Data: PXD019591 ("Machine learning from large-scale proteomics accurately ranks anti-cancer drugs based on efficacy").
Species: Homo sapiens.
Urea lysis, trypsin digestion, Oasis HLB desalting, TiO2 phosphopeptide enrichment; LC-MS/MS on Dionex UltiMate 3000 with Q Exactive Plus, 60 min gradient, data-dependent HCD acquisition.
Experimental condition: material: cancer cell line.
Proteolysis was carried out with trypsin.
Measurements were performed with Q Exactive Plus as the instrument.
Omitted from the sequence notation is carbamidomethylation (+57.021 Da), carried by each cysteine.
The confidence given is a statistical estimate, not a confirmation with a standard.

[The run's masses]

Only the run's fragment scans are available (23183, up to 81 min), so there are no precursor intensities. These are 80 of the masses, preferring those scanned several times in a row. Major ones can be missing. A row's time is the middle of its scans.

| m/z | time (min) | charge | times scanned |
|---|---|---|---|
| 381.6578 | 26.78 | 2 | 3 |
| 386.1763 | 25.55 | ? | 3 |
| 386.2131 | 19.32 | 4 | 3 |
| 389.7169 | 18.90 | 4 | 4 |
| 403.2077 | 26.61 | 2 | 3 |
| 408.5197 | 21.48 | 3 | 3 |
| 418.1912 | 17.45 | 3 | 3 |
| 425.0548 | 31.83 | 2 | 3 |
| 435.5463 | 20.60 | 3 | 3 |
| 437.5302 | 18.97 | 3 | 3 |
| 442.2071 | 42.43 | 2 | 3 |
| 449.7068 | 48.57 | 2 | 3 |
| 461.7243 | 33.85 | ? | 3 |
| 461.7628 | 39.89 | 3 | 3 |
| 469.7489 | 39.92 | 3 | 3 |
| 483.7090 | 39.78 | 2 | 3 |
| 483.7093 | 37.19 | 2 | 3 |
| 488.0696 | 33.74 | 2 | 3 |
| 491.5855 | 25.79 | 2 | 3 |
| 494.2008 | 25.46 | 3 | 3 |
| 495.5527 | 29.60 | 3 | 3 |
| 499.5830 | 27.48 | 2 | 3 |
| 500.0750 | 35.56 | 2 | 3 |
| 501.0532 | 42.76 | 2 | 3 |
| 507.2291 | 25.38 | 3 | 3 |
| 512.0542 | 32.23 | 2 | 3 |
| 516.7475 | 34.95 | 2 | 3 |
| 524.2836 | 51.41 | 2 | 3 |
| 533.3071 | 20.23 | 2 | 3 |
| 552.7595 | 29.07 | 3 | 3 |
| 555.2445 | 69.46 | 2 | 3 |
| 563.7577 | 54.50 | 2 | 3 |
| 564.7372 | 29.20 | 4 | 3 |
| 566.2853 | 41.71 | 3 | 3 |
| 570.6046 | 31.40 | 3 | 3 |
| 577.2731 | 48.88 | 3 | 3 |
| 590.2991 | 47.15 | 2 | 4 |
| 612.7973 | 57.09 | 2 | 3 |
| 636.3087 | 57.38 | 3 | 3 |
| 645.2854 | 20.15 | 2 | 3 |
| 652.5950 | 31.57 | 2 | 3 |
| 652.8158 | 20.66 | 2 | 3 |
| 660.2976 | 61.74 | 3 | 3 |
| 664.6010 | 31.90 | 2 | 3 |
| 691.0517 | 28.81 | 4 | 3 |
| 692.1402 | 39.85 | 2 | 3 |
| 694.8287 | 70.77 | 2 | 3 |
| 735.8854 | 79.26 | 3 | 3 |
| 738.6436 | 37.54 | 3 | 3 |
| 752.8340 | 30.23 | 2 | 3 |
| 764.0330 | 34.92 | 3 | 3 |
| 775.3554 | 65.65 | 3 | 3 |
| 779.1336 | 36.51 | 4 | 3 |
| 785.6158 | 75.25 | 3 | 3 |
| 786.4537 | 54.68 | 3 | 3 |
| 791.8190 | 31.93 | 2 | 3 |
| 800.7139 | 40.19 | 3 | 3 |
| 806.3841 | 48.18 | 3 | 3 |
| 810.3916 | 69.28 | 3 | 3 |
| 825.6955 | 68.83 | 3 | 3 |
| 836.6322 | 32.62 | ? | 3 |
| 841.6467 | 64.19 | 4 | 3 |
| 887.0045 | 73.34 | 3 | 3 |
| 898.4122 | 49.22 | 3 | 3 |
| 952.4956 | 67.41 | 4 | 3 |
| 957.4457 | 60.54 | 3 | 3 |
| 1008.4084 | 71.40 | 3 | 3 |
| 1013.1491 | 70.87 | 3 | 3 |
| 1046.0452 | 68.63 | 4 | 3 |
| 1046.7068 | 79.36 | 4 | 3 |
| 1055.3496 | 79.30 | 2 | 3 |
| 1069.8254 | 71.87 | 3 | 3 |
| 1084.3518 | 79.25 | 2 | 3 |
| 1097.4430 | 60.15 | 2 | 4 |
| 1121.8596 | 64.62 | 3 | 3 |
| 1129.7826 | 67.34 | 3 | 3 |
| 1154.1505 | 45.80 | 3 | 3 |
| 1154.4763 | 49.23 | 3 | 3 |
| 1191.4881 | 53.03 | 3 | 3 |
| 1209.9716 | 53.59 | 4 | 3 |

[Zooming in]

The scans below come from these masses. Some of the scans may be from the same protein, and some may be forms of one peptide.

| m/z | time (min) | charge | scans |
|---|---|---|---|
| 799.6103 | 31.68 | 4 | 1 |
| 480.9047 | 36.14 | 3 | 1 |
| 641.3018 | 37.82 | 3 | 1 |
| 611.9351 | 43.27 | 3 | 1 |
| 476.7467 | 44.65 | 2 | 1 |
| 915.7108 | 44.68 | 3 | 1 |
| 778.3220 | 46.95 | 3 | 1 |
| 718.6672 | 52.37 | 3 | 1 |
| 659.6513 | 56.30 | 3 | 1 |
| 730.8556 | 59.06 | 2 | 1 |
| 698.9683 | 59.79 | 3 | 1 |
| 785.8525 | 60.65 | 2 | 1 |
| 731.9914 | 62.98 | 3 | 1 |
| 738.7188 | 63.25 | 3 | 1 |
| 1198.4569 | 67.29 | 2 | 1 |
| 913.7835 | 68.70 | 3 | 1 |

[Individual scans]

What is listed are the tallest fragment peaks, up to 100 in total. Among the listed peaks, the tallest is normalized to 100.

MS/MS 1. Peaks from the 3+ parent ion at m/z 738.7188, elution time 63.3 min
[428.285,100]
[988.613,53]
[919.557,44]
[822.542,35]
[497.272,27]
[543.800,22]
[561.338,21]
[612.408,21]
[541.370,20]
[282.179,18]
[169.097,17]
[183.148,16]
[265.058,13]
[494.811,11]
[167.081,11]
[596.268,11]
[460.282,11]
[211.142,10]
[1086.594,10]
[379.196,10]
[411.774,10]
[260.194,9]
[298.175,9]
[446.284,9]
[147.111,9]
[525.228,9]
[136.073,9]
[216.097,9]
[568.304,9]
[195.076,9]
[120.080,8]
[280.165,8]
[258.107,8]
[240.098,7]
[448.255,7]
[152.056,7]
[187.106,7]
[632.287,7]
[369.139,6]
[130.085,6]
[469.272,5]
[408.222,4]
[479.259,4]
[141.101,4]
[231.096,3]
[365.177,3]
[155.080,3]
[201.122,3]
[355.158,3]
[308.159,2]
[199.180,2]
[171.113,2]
Annotation:
| m/z | ion |
|---|---|
| 130.09 | y1-NH3 |
| 141.10 | int(AP-CO) |
| 147.11 | y1 |
| 169.10 | int(AP) |
| 171.11 | int(VA) |
| 183.15 | int(PL-CO) |
| 201.12 | int(LS) |
| 211.14 | int(PL) |
| 216.10 | int(SQ) |
| 231.10 | int(TE) |
| 258.11 | b3-H2O |
| 260.19 | y2 |
| 265.06 | int(PS[Phospho]) |
| 280.17 | int(PLS-H2O) |
| 282.18 | int(APL) |
| 298.18 | int(PLS) |
| 411.77 | y8²⁺ |
| 428.29 | y4 |
| 446.28 | y9-H3PO4²⁺ |
| 494.81 | y10-H3PO4²⁺ |
| 497.27 | int(PLSQA) |
| 541.37 | y5 |
| 543.80 | y10²⁺ |
| 612.41 | y6 |
| 632.29 | b7 |
| 822.54 | y8 |
| 988.61 | y10-H3PO4 |
| 1086.59 | y10 |
Proposed peptide: SSTEGVAPLSQAPS[Phospho]PLAIPAIK
Probability correct: 0.90

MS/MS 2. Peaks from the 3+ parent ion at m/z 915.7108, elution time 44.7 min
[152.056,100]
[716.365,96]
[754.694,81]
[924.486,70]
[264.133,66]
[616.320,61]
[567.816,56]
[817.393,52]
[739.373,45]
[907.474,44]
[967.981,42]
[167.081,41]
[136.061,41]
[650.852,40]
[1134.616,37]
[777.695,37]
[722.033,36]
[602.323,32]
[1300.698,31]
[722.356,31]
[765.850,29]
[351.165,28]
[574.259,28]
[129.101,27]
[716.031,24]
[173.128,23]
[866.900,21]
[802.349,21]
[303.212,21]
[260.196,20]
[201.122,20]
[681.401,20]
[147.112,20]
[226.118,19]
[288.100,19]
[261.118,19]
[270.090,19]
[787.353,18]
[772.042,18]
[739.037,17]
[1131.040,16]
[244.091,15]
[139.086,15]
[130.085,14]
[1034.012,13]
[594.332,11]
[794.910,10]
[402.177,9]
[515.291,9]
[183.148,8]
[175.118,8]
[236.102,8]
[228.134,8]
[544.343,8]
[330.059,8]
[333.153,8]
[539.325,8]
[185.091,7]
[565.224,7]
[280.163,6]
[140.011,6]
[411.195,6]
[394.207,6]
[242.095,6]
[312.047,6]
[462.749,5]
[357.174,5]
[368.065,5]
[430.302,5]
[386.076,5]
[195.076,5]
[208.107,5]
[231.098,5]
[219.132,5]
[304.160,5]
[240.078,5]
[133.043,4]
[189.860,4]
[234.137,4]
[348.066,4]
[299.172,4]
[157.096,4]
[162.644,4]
Annotation:
| m/z | ion |
|---|---|
| 129.10 | y1-H2O |
| 130.09 | y1-NH3 |
| 133.04 | imm. C(cam) |
| 147.11 | y1 |
| 260.20 | y2 |
| 288.10 | b3-H3PO4 |
| 357.17 | int(INE) |
| 368.07 | b3-H2O |
| 386.08 | b3 |
| 430.30 | y4 |
| 462.75 | y8²⁺ |
| 544.34 | y5 |
| 567.82 | y10²⁺ |
| 602.32 | y11-H3PO4²⁺ |
| 650.85 | y12-H3PO4²⁺ |
| 681.40 | y6 |
| 787.35 | y20³⁺ |
| 794.91 | y14-H3PO4²⁺ |
| 924.49 | y8 |
| 1134.62 | y10 |
| 1300.70 | y12-H3PO4 |
Proposed peptide: MSS[Phospho]PPSS[Phospho]PQKCPS[Phospho]PINEHNGLIK
Probability correct: 0.55
Not ruled out: MS[Phospho]SPPSS[Phospho]PQKCPS[Phospho]PINEHNGLIK [0.15]; MSS[Phospho]PPS[Phospho]SPQKCPS[Phospho]PINEHNGLIK [0.15]
The site of the modification is ambiguous.

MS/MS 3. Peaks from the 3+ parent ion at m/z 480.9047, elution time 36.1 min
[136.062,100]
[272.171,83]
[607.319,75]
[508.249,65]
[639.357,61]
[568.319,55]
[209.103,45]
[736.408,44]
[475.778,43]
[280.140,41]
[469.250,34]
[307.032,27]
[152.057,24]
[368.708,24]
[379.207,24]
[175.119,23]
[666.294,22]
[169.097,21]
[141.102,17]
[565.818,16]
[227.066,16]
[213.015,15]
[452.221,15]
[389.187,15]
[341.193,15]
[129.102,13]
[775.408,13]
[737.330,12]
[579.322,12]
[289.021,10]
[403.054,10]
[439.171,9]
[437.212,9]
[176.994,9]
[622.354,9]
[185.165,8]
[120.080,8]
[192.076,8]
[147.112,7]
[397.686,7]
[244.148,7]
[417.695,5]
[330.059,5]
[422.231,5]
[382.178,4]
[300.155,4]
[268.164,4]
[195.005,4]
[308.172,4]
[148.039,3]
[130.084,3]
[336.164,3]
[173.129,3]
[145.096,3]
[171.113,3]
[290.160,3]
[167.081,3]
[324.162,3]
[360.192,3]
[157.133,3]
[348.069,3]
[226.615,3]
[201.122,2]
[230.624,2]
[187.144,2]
Annotation:
| m/z | ion |
|---|---|
| 141.10 | int(PA-CO) |
| 169.10 | int(PA) |
| 171.11 | int(AV) |
| 175.12 | y1 |
| 209.10 | b2 |
| 268.16 | int(VPA) |
| 272.17 | y2 |
| 280.14 | b3 |
| 300.16 | int(AVE) |
| 308.17 | int(HAV) |
| 341.19 | y3-H3PO4 |
| 368.71 | y7-H3PO4²⁺ |
| 379.21 | b4 |
| 417.70 | y7²⁺ |
| 437.21 | int(HAVE) |
| 439.17 | y3 |
| 469.25 | y4-H3PO4 |
| 508.25 | b5 |
| 568.32 | y5-H3PO4 |
| 579.32 | a6 |
| 607.32 | b6 |
| 639.36 | y6-H3PO4 |
| 666.29 | y5 |
| 736.41 | y7-H3PO4 |
| 737.33 | y6 |
| 775.41 | b8 |
Proposed peptide: AHAVEVPAVQS[Phospho]PR
Probability correct: 0.99

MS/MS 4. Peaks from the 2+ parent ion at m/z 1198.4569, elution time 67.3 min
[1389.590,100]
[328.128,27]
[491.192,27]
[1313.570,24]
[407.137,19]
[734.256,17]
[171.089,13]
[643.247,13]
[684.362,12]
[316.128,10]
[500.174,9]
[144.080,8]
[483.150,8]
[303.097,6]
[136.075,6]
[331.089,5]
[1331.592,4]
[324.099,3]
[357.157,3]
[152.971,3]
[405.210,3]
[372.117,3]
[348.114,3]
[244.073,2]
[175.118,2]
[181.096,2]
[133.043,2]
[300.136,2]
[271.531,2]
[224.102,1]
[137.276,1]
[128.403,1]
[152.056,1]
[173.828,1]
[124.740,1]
Annotation: -
Proposed peptide: none found

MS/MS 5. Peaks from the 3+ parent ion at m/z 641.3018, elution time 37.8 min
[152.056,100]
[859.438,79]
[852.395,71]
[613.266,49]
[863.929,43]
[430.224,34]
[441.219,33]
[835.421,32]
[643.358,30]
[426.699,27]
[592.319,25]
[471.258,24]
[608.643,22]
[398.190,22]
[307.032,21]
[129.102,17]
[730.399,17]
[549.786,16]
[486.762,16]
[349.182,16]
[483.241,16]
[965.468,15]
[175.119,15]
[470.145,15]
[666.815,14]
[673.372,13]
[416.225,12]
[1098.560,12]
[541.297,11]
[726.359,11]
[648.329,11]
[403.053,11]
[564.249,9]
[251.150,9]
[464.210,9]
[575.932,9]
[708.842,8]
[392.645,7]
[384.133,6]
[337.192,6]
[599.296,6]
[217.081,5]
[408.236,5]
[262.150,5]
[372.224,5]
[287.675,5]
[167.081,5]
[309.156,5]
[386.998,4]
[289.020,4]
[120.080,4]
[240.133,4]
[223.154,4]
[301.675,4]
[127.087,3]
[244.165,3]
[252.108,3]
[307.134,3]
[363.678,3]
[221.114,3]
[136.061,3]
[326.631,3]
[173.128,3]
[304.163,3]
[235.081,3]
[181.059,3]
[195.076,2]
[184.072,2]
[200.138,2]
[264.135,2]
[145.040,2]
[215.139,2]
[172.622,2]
Annotation:
| m/z | ion |
|---|---|
| 127.09 | a2 |
| 175.12 | y1 |
| 221.11 | y3²⁺ |
| 301.68 | b6²⁺ |
| 304.16 | y2 |
| 307.13 | y5²⁺ |
| 337.19 | b7²⁺ |
| 363.68 | y6²⁺ |
| 398.19 | y7-H3PO4²⁺ |
| 408.24 | b4 |
| 426.70 | y8-H3PO4²⁺ |
| 430.22 | b9²⁺ |
| 441.22 | y3 |
| 483.24 | y9-H3PO4²⁺ |
| 486.76 | b10²⁺ |
| 549.79 | b12-H3PO4²⁺ |
| 608.64 | precursor-H3PO4³⁺ |
| 613.27 | y5 |
| 673.37 | b7 |
| 708.84 | y14-H3PO4²⁺ |
| 726.36 | y6 |
| 730.40 | b8 |
| 835.42 | y16-H3PO4²⁺ |
| 852.40 | y8-H3PO4 |
| 859.44 | b9 |
| 863.93 | y17-H3PO4²⁺ |
| 965.47 | y9-H3PO4 |
| 1098.56 | b12-H3PO4 |
Proposed peptide: PGPRPPAGELGS[Phospho]IGDHER
Probability correct: 0.99

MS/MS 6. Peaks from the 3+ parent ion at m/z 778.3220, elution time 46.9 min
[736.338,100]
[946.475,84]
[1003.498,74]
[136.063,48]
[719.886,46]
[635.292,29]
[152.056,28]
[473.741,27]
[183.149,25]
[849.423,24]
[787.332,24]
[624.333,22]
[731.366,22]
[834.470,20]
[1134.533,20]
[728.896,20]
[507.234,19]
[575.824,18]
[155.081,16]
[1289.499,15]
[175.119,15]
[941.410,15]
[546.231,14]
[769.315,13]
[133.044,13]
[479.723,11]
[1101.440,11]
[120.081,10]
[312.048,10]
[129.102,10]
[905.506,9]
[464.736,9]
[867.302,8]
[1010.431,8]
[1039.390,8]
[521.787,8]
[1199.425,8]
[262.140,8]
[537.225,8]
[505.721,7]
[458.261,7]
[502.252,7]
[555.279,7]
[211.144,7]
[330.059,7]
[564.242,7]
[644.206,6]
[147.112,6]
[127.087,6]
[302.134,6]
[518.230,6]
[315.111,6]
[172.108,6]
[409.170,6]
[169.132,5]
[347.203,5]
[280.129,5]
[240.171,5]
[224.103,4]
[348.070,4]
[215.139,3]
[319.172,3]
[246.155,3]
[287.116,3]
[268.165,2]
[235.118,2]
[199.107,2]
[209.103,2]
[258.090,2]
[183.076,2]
Annotation:
| m/z | ion |
|---|---|
| 127.09 | int(PG-CO) |
| 133.04 | imm. C(cam) |
| 155.08 | int(PG) |
| 175.12 | y1 |
| 183.08 | b2-H3PO4 |
| 183.15 | int(PI-CO) |
| 211.14 | int(PI) |
| 215.14 | int(IT) |
| 235.12 | int(HP) |
| 246.16 | y2 |
| 268.17 | int(GPI) |
| 280.13 | b3-H3PO4 |
| 315.11 | int(PGC) |
| 347.20 | y3 |
| 409.17 | b4-H3PO4 |
| 464.74 | y8-H2O²⁺ |
| 473.74 | y8²⁺ |
| 502.25 | y9²⁺ |
| 507.23 | y4 |
| 546.23 | b5-H3PO4 |
| 635.29 | y5 |
| 644.21 | b5 |
| 736.34 | y6 |
| 787.33 | b8-H3PO4 |
| 849.42 | y7 |
| 867.30 | b8-H2O |
| 941.41 | b10-H3PO4 |
| 946.48 | y8 |
| 1003.50 | y9 |
| 1039.39 | b10 |
| 1101.44 | b11-H3PO4 |
| 1134.53 | y10 |
| 1199.43 | b11 |
| 1289.50 | b13-H3PO4 |
Proposed peptide: [Acetyl]-AS[Phospho]PEHPGSPGCMGPITQCTAR
Probability correct: 0.95

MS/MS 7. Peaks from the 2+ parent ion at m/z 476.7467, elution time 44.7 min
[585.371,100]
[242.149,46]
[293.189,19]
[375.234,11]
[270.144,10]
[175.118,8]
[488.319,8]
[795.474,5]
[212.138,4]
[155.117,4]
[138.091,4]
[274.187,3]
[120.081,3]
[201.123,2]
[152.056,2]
Annotation:
| m/z | ion |
|---|---|
| 175.12 | y1 |
| 201.12 | int(TV) |
| 270.14 | b3-H3PO4 |
| 274.19 | y2 |
| 293.19 | y5²⁺ |
| 375.23 | y3 |
| 488.32 | y4 |
| 585.37 | y5 |
Proposed peptide: SS[Phospho]IPITVR
Probability correct: 0.55
Not ruled out: S[Phospho]SIPITVR [0.40]
The site of the modification is ambiguous.

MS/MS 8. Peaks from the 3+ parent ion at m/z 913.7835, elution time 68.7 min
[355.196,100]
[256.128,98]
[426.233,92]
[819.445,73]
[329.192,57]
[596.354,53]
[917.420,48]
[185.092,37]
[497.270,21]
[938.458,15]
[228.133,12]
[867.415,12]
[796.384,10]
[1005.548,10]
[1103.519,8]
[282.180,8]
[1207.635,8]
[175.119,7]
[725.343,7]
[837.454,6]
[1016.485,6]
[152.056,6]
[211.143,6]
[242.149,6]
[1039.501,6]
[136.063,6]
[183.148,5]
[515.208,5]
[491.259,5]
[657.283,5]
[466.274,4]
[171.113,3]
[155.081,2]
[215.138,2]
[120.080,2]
Annotation:
| m/z | ion |
|---|---|
| 155.08 | int(PG) |
| 171.11 | int(AV) |
| 175.12 | y1 |
| 183.15 | int(PL-CO) |
| 185.09 | b2 |
| 211.14 | int(PL) |
| 228.13 | a3 |
| 242.15 | int(AAV) |
| 256.13 | b3 |
| 282.18 | int(APL) |
| 329.19 | y3 |
| 355.20 | b4 |
| 426.23 | b5 |
| 497.27 | b6 |
| 596.35 | y6 |
| 819.45 | y9-H3PO4 |
| 917.42 | y9 |
| 1005.55 | y11-H3PO4 |
| 1016.49 | y10 |
| 1103.52 | y11 |
| 1207.64 | y13-H3PO4 |
Proposed peptide: [Acetyl]-AAAVAAPLAAGGEEAAATTSVPGS[Phospho]PGLPGR
Probability correct: 0.90

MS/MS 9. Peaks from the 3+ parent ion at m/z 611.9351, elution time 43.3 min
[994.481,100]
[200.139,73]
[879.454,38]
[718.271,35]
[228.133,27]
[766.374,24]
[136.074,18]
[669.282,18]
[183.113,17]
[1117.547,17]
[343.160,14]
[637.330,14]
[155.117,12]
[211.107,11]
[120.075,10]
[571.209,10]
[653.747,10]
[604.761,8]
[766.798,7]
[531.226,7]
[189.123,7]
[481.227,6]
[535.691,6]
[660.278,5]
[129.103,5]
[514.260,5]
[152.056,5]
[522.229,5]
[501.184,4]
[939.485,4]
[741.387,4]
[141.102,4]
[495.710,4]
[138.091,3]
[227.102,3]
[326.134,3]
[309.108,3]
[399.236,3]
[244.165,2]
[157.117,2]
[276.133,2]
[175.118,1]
Annotation:
| m/z | ion |
|---|---|
| 189.12 | y2 |
| 495.71 | b10-H3PO4²⁺ |
| 501.18 | b9²⁺ |
| 514.26 | y10²⁺ |
| 531.23 | b11-H3PO4²⁺ |
| 535.69 | b10-H2O²⁺ |
| 571.21 | b11-H2O²⁺ |
| 604.76 | b12-H3PO4²⁺ |
| 653.75 | b12²⁺ |
| 669.28 | b13-H3PO4²⁺ |
| 718.27 | b13²⁺ |
| 766.80 | b14²⁺ |
Proposed peptide: RHDSS[Phospho]GSGHSAFEPLVA
Probability correct: 0.30
Not ruled out: RHDS[Phospho]SGSGHSAFEPLVA [0.30]; RHDSSGS[Phospho]GHSAFEPLVA [0.30]
The site of the modification is ambiguous.

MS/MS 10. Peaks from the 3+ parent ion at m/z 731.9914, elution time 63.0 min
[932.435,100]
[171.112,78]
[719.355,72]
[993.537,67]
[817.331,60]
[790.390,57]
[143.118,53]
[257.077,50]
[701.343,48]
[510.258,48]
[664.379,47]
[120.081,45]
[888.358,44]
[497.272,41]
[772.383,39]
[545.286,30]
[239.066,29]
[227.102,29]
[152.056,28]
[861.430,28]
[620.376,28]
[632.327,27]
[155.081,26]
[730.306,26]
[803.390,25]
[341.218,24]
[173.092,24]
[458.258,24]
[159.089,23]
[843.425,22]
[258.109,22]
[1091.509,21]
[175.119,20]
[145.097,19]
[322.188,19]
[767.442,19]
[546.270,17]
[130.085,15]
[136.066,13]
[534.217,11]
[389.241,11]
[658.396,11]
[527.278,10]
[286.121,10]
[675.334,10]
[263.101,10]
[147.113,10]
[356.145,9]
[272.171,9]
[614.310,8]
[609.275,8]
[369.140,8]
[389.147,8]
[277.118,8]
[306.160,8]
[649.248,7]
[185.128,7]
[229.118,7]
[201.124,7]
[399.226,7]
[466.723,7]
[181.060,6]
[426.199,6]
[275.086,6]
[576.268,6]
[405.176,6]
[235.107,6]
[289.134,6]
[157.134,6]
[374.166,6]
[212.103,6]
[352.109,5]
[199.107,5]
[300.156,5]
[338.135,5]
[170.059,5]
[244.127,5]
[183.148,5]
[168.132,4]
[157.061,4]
Annotation:
| m/z | ion |
|---|---|
| 120.08 | imm. F |
| 130.09 | y1-NH3 |
| 143.12 | a2 |
| 145.10 | int(AT-CO) |
| 147.11 | y1 |
| 155.08 | int(AT-H2O) |
| 157.13 | int(AL-CO) |
| 171.11 | b2 |
| 173.09 | int(AT) |
| 185.13 | int(AL) |
| 201.12 | int(LD-CO) |
| 229.12 | int(LD) |
| 235.11 | int(DF-CO) |
| 244.13 | int(ATA) |
| 258.11 | int(EQ) |
| 263.10 | int(DF) |
| 277.12 | int(FE) |
| 300.16 | int(ALD) |
| 389.15 | int(QEM) |
| 389.24 | y3 |
| 399.23 | b4 |
| 405.18 | int(FEQ) |
| 458.26 | y4-H3PO4 |
| 534.22 | int(FEQE) |
| 545.29 | y5-H3PO4 |
| 632.33 | y6-H3PO4 |
| 675.33 | b6 |
| 719.36 | y7-H3PO4 |
| 730.31 | y6 |
| 790.39 | y8-H3PO4 |
| 803.39 | b7 |
| 817.33 | y7 |
| 861.43 | y9-H3PO4 |
| 888.36 | y8 |
| 932.44 | b8 |
Proposed peptide: VALDFEQEMATAASSSS[Phospho]LEK
Probability correct: 0.90
Not ruled out: VALDFEQEMATAASSS[Phospho]SLEK [0.05]
The site of the modification is ambiguous.

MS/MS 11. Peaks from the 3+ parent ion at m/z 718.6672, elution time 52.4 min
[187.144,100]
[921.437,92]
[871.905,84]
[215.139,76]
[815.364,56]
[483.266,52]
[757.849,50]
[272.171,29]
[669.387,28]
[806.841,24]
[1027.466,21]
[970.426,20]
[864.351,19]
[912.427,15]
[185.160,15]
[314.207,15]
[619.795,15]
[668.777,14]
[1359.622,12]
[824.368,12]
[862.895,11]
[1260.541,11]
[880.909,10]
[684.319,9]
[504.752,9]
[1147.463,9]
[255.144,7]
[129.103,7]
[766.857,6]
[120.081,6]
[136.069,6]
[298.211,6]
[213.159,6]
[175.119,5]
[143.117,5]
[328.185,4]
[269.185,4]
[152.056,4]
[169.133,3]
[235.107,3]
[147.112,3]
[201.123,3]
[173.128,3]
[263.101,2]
Annotation:
| m/z | ion |
|---|---|
| 120.08 | imm. F |
| 175.12 | y1 |
| 187.14 | a2 |
| 213.16 | int(LV) |
| 215.14 | b2 |
| 235.11 | int(DF-CO) |
| 255.14 | y2-NH3 |
| 263.10 | int(DF) |
| 272.17 | y2 |
| 314.21 | b3 |
| 328.19 | int(VLD) |
| 483.27 | y4 |
| 504.75 | y9-H3PO4²⁺ |
| 619.80 | y11-H3PO4²⁺ |
| 668.78 | y11²⁺ |
| 684.32 | y12-H3PO4²⁺ |
| 757.85 | y13-H3PO4²⁺ |
| 806.84 | y13²⁺ |
| 815.36 | y14-H3PO4²⁺ |
| 864.35 | y14²⁺ |
| 871.91 | y15-H3PO4²⁺ |
| 921.44 | y16-H3PO4²⁺ |
| 970.43 | y16²⁺ |
Proposed peptide: TLVLDFETEGERNS[Phospho]PNPR
Probability correct: 0.98

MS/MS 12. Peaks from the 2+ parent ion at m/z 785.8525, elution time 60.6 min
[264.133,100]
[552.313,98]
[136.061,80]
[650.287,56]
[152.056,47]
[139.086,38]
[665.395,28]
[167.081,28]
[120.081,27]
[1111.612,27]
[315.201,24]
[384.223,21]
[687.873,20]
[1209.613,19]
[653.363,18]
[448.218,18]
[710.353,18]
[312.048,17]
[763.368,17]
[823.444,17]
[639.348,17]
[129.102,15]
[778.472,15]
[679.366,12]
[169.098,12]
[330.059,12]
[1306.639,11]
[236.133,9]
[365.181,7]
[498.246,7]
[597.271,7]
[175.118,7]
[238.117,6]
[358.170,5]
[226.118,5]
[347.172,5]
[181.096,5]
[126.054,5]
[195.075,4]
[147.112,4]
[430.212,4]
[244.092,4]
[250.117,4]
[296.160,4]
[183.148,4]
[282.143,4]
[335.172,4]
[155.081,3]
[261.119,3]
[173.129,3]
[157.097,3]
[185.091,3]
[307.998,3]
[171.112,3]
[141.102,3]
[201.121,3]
Annotation:
| m/z | ion |
|---|---|
| 129.10 | y1-H2O |
| 141.10 | int(PA-CO) |
| 147.11 | y1 |
| 167.08 | b2-H3PO4 |
| 169.10 | int(PA) |
| 201.12 | y2-NH3 |
| 264.13 | b3-H3PO4 |
| 296.16 | int(PPT) |
| 315.20 | y3 |
| 365.18 | b4-H3PO4 |
| 384.22 | y4-H3PO4 |
| 552.31 | y6-H3PO4 |
| 597.27 | b6-H3PO4 |
| 650.29 | y6 |
| 653.36 | y13-H3PO4²⁺ |
| 665.40 | y7-H3PO4 |
| 710.35 | b7-H3PO4 |
| 763.37 | y7 |
| 778.47 | y8-H3PO4 |
| 1111.61 | y11-H3PO4 |
| 1306.64 | y12 |
Proposed peptide: S[Phospho]PPTTMLLPAS[Phospho]PAK
Probability correct: 0.99

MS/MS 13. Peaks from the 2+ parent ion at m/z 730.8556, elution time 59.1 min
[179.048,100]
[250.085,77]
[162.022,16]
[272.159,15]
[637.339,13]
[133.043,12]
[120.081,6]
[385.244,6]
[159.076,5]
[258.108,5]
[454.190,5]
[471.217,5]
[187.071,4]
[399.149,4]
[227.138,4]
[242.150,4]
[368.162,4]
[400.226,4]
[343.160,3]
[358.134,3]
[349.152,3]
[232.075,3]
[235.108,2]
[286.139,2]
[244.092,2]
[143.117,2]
Annotation: -
Proposed peptide: no reliable match

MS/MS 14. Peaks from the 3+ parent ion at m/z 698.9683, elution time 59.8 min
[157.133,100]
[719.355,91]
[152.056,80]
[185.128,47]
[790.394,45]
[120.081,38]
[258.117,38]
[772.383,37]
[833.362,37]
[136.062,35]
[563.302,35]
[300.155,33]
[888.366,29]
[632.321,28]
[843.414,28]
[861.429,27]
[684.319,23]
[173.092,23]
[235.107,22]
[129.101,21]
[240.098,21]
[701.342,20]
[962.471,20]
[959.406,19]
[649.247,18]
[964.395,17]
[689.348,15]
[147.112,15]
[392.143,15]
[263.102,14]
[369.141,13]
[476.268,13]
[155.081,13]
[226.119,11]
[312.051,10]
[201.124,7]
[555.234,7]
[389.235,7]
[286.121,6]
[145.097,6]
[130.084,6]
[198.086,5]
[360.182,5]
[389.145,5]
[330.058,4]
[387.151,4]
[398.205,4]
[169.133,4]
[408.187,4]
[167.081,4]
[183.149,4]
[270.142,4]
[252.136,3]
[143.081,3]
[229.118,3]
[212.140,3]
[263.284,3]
Compared with scan 10, this peptide measures about 99.07 Da lighter. The peaks in common include scan 10's y1, y3 and y8. Moved by the same mass: that scan's b4 to 300.16 (b3 here), b8 to 833.36 (b7 here).
Annotation:
| m/z | ion |
|---|---|
| 120.08 | imm. F |
| 129.10 | y1-H2O |
| 130.08 | y1-NH3 |
| 143.08 | int(AA) |
| 145.10 | int(AT-CO) |
| 147.11 | y1 |
| 155.08 | int(AT-H2O) |
| 157.13 | a2 |
| 173.09 | int(AT) |
| 185.13 | b2 |
| 201.12 | int(SL) |
| 229.12 | int(LD) |
| 235.11 | int(DF-CO) |
| 263.10 | int(DF) |
| 300.16 | b3 |
| 360.18 | y7-H3PO4²⁺ |
| 369.14 | int(EQE-H2O) |
| 387.15 | int(EQE) |
| 389.15 | int(QEM) |
| 389.24 | y3 |
| 392.14 | int(DFE) |
| 476.27 | y4 |
| 563.30 | y5 |
| 632.32 | y6-H3PO4 |
| 719.36 | y7-H3PO4 |
| 790.39 | y8-H3PO4 |
| 833.36 | b7 |
| 861.43 | y9-H3PO4 |
| 888.37 | y8 |
| 959.41 | y9 |
| 962.47 | y10-H3PO4 |
| 964.40 | b8 |
Proposed peptide: ALDFEQEMATAASS[Phospho]SSLEK
Probability correct: 0.90
Not ruled out: ALDFEQEMATAAS[Phospho]SSSLEK [0.10]
The site of the modification is ambiguous.

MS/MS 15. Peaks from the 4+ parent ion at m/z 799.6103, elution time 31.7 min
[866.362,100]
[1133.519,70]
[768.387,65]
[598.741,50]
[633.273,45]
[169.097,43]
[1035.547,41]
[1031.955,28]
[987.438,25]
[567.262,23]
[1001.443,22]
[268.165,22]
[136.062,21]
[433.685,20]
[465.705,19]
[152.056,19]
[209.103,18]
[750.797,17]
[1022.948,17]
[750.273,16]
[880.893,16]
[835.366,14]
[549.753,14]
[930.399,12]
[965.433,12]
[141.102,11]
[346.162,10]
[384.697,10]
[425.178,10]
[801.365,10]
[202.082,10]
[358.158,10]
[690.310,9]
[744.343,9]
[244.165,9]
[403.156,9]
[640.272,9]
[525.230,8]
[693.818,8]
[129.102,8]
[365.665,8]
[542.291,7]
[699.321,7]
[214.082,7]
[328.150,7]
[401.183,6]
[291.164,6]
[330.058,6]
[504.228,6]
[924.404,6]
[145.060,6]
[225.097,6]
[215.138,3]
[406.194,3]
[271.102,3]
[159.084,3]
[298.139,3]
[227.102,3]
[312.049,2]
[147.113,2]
Annotation:
| m/z | ion |
|---|---|
| 129.10 | y1-H2O |
| 141.10 | int(PA-CO) |
| 145.06 | int(GS) |
| 147.11 | y1 |
| 169.10 | int(PA) |
| 202.08 | int(GSG) |
| 209.10 | b2 |
| 225.10 | int(HS) |
| 227.10 | int(EP) |
| 244.17 | y2 |
| 268.17 | int(PAV) |
| 298.14 | int(AEP) |
| 328.15 | b3-H2O |
| 346.16 | b3 |
| 365.67 | b7²⁺ |
| 384.70 | y8-H3PO4²⁺ |
| 401.18 | b8²⁺ |
| 425.18 | y8-NH3²⁺ |
| 433.69 | y8²⁺ |
| 465.71 | b9²⁺ |
| 504.23 | b5 |
| 542.29 | y6-H3PO4 |
| 567.26 | y11²⁺ |
| 633.27 | b6 |
| 640.27 | y6 |
| 693.82 | b14²⁺ |
| 744.34 | b15²⁺ |
| 768.39 | y8-H3PO4 |
| 801.37 | b8 |
| 866.36 | y8 |
| 880.89 | b18²⁺ |
| 924.40 | b19²⁺ |
| 930.40 | b9 |
| 965.43 | y9 |
| 987.44 | b21-H2O²⁺ |
| 1001.44 | b10 |
| 1022.95 | b22-H2O²⁺ |
| 1031.96 | b22²⁺ |
| 1035.55 | y11-H3PO4 |
| 1133.52 | y11 |
Proposed peptide: AHHSAEPAEAGKAETSEGSGSAPAVPEASAS[Phospho]PK
Probability correct: 0.80
Not ruled out: AHHSAEPAEAGKAETSEGSGSAPAVPEAS[Phospho]ASPK [0.20]
The site of the modification is ambiguous.

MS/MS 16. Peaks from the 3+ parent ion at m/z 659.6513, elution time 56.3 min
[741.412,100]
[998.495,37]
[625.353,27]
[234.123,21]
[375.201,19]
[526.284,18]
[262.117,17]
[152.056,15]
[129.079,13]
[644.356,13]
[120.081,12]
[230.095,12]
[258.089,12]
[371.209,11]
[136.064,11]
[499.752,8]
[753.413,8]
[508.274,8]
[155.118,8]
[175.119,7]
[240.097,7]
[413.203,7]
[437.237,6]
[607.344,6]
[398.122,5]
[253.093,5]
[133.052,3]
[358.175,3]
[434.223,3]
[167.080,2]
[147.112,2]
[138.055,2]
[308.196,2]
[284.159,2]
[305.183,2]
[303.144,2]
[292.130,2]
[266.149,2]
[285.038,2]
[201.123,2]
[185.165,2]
Annotation:
| m/z | ion |
|---|---|
| 147.11 | y1 |
| 201.12 | b2 |
| 230.10 | int(PC-CO) |
| 258.09 | int(PC) |
| 284.16 | b3-H3PO4 |
| 305.18 | y3 |
| 308.20 | int(PPI) |
| 371.21 | y7²⁺ |
| 413.20 | b4-H3PO4 |
| 434.22 | y4 |
| 437.24 | int(PPIE) |
| 499.75 | y9²⁺ |
| 508.27 | int(PPIEA) |
| 526.28 | b5-H3PO4 |
| 625.35 | b6-H3PO4 |
| 644.36 | y6 |
| 741.41 | y7 |
| 753.41 | b7-H3PO4 |
| 998.50 | y9 |
Proposed peptide: SLT[Phospho]ELVQQPCPPIEASK
Probability correct: 0.75
Not ruled out: S[Phospho]LTELVQQPCPPIEASK [0.20]
The site of the modification is ambiguous.

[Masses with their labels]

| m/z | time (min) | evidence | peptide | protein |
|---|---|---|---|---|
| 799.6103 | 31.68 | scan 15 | AHHSAEPAEAGKAETSEGSGSAPAVPEASAS[Phospho]PK (site uncertain) | MECP2 |
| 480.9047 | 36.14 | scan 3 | AHAVEVPAVQS[Phospho]PR | CDCA5 |
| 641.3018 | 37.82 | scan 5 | PGPRPPAGELGS[Phospho]IGDHER | CEBPB |
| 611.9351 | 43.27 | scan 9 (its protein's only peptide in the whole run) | RHDSS[Phospho]GSGHSAFEPLVA (site uncertain) | POM121C (or a close relative) (rests on one peptide) |
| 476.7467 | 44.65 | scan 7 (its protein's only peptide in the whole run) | SS[Phospho]IPITVR (site uncertain) | MCM5 (rests on one peptide) |
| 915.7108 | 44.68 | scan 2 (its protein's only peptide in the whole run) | MSS[Phospho]PPSS[Phospho]PQKCPS[Phospho]PINEHNGLIK (site uncertain) | FNDC3A (rests on one peptide) |
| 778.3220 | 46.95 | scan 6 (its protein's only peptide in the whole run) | [Acetyl]-AS[Phospho]PEHPGSPGCMGPITQCTAR | SNX20 (rests on one peptide) |
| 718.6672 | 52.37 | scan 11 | TLVLDFETEGERNS[Phospho]PNPR | ZNF318 |
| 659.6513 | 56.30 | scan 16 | SLT[Phospho]ELVQQPCPPIEASK (site uncertain) | CUX1 |
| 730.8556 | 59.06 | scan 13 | no label | - |
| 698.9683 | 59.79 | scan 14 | ALDFEQEMATAASS[Phospho]SSLEK (site uncertain) | ACTG1 (or a close relative) |
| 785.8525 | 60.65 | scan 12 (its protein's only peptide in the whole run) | S[Phospho]PPTTMLLPAS[Phospho]PAK | HMGXB4 (rests on one peptide) |
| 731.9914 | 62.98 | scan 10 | VALDFEQEMATAASSSS[Phospho]LEK (site uncertain) | ACTG1 (or a close relative) |
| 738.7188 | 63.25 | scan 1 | SSTEGVAPLSQAPS[Phospho]PLAIPAIK | NFRKB |
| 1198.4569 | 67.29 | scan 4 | no label | - |
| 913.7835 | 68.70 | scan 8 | [Acetyl]-AAAVAAPLAAGGEEAAATTSVPGS[Phospho]PGLPGR | LRCH4 |

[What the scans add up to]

- Scans 10 and 14: 2 peptides of Actin, cytoplasmic 2 (ACTG1, P63261). These scans cover residues 219-238 of its 375 residues. Each could also come from a close relative.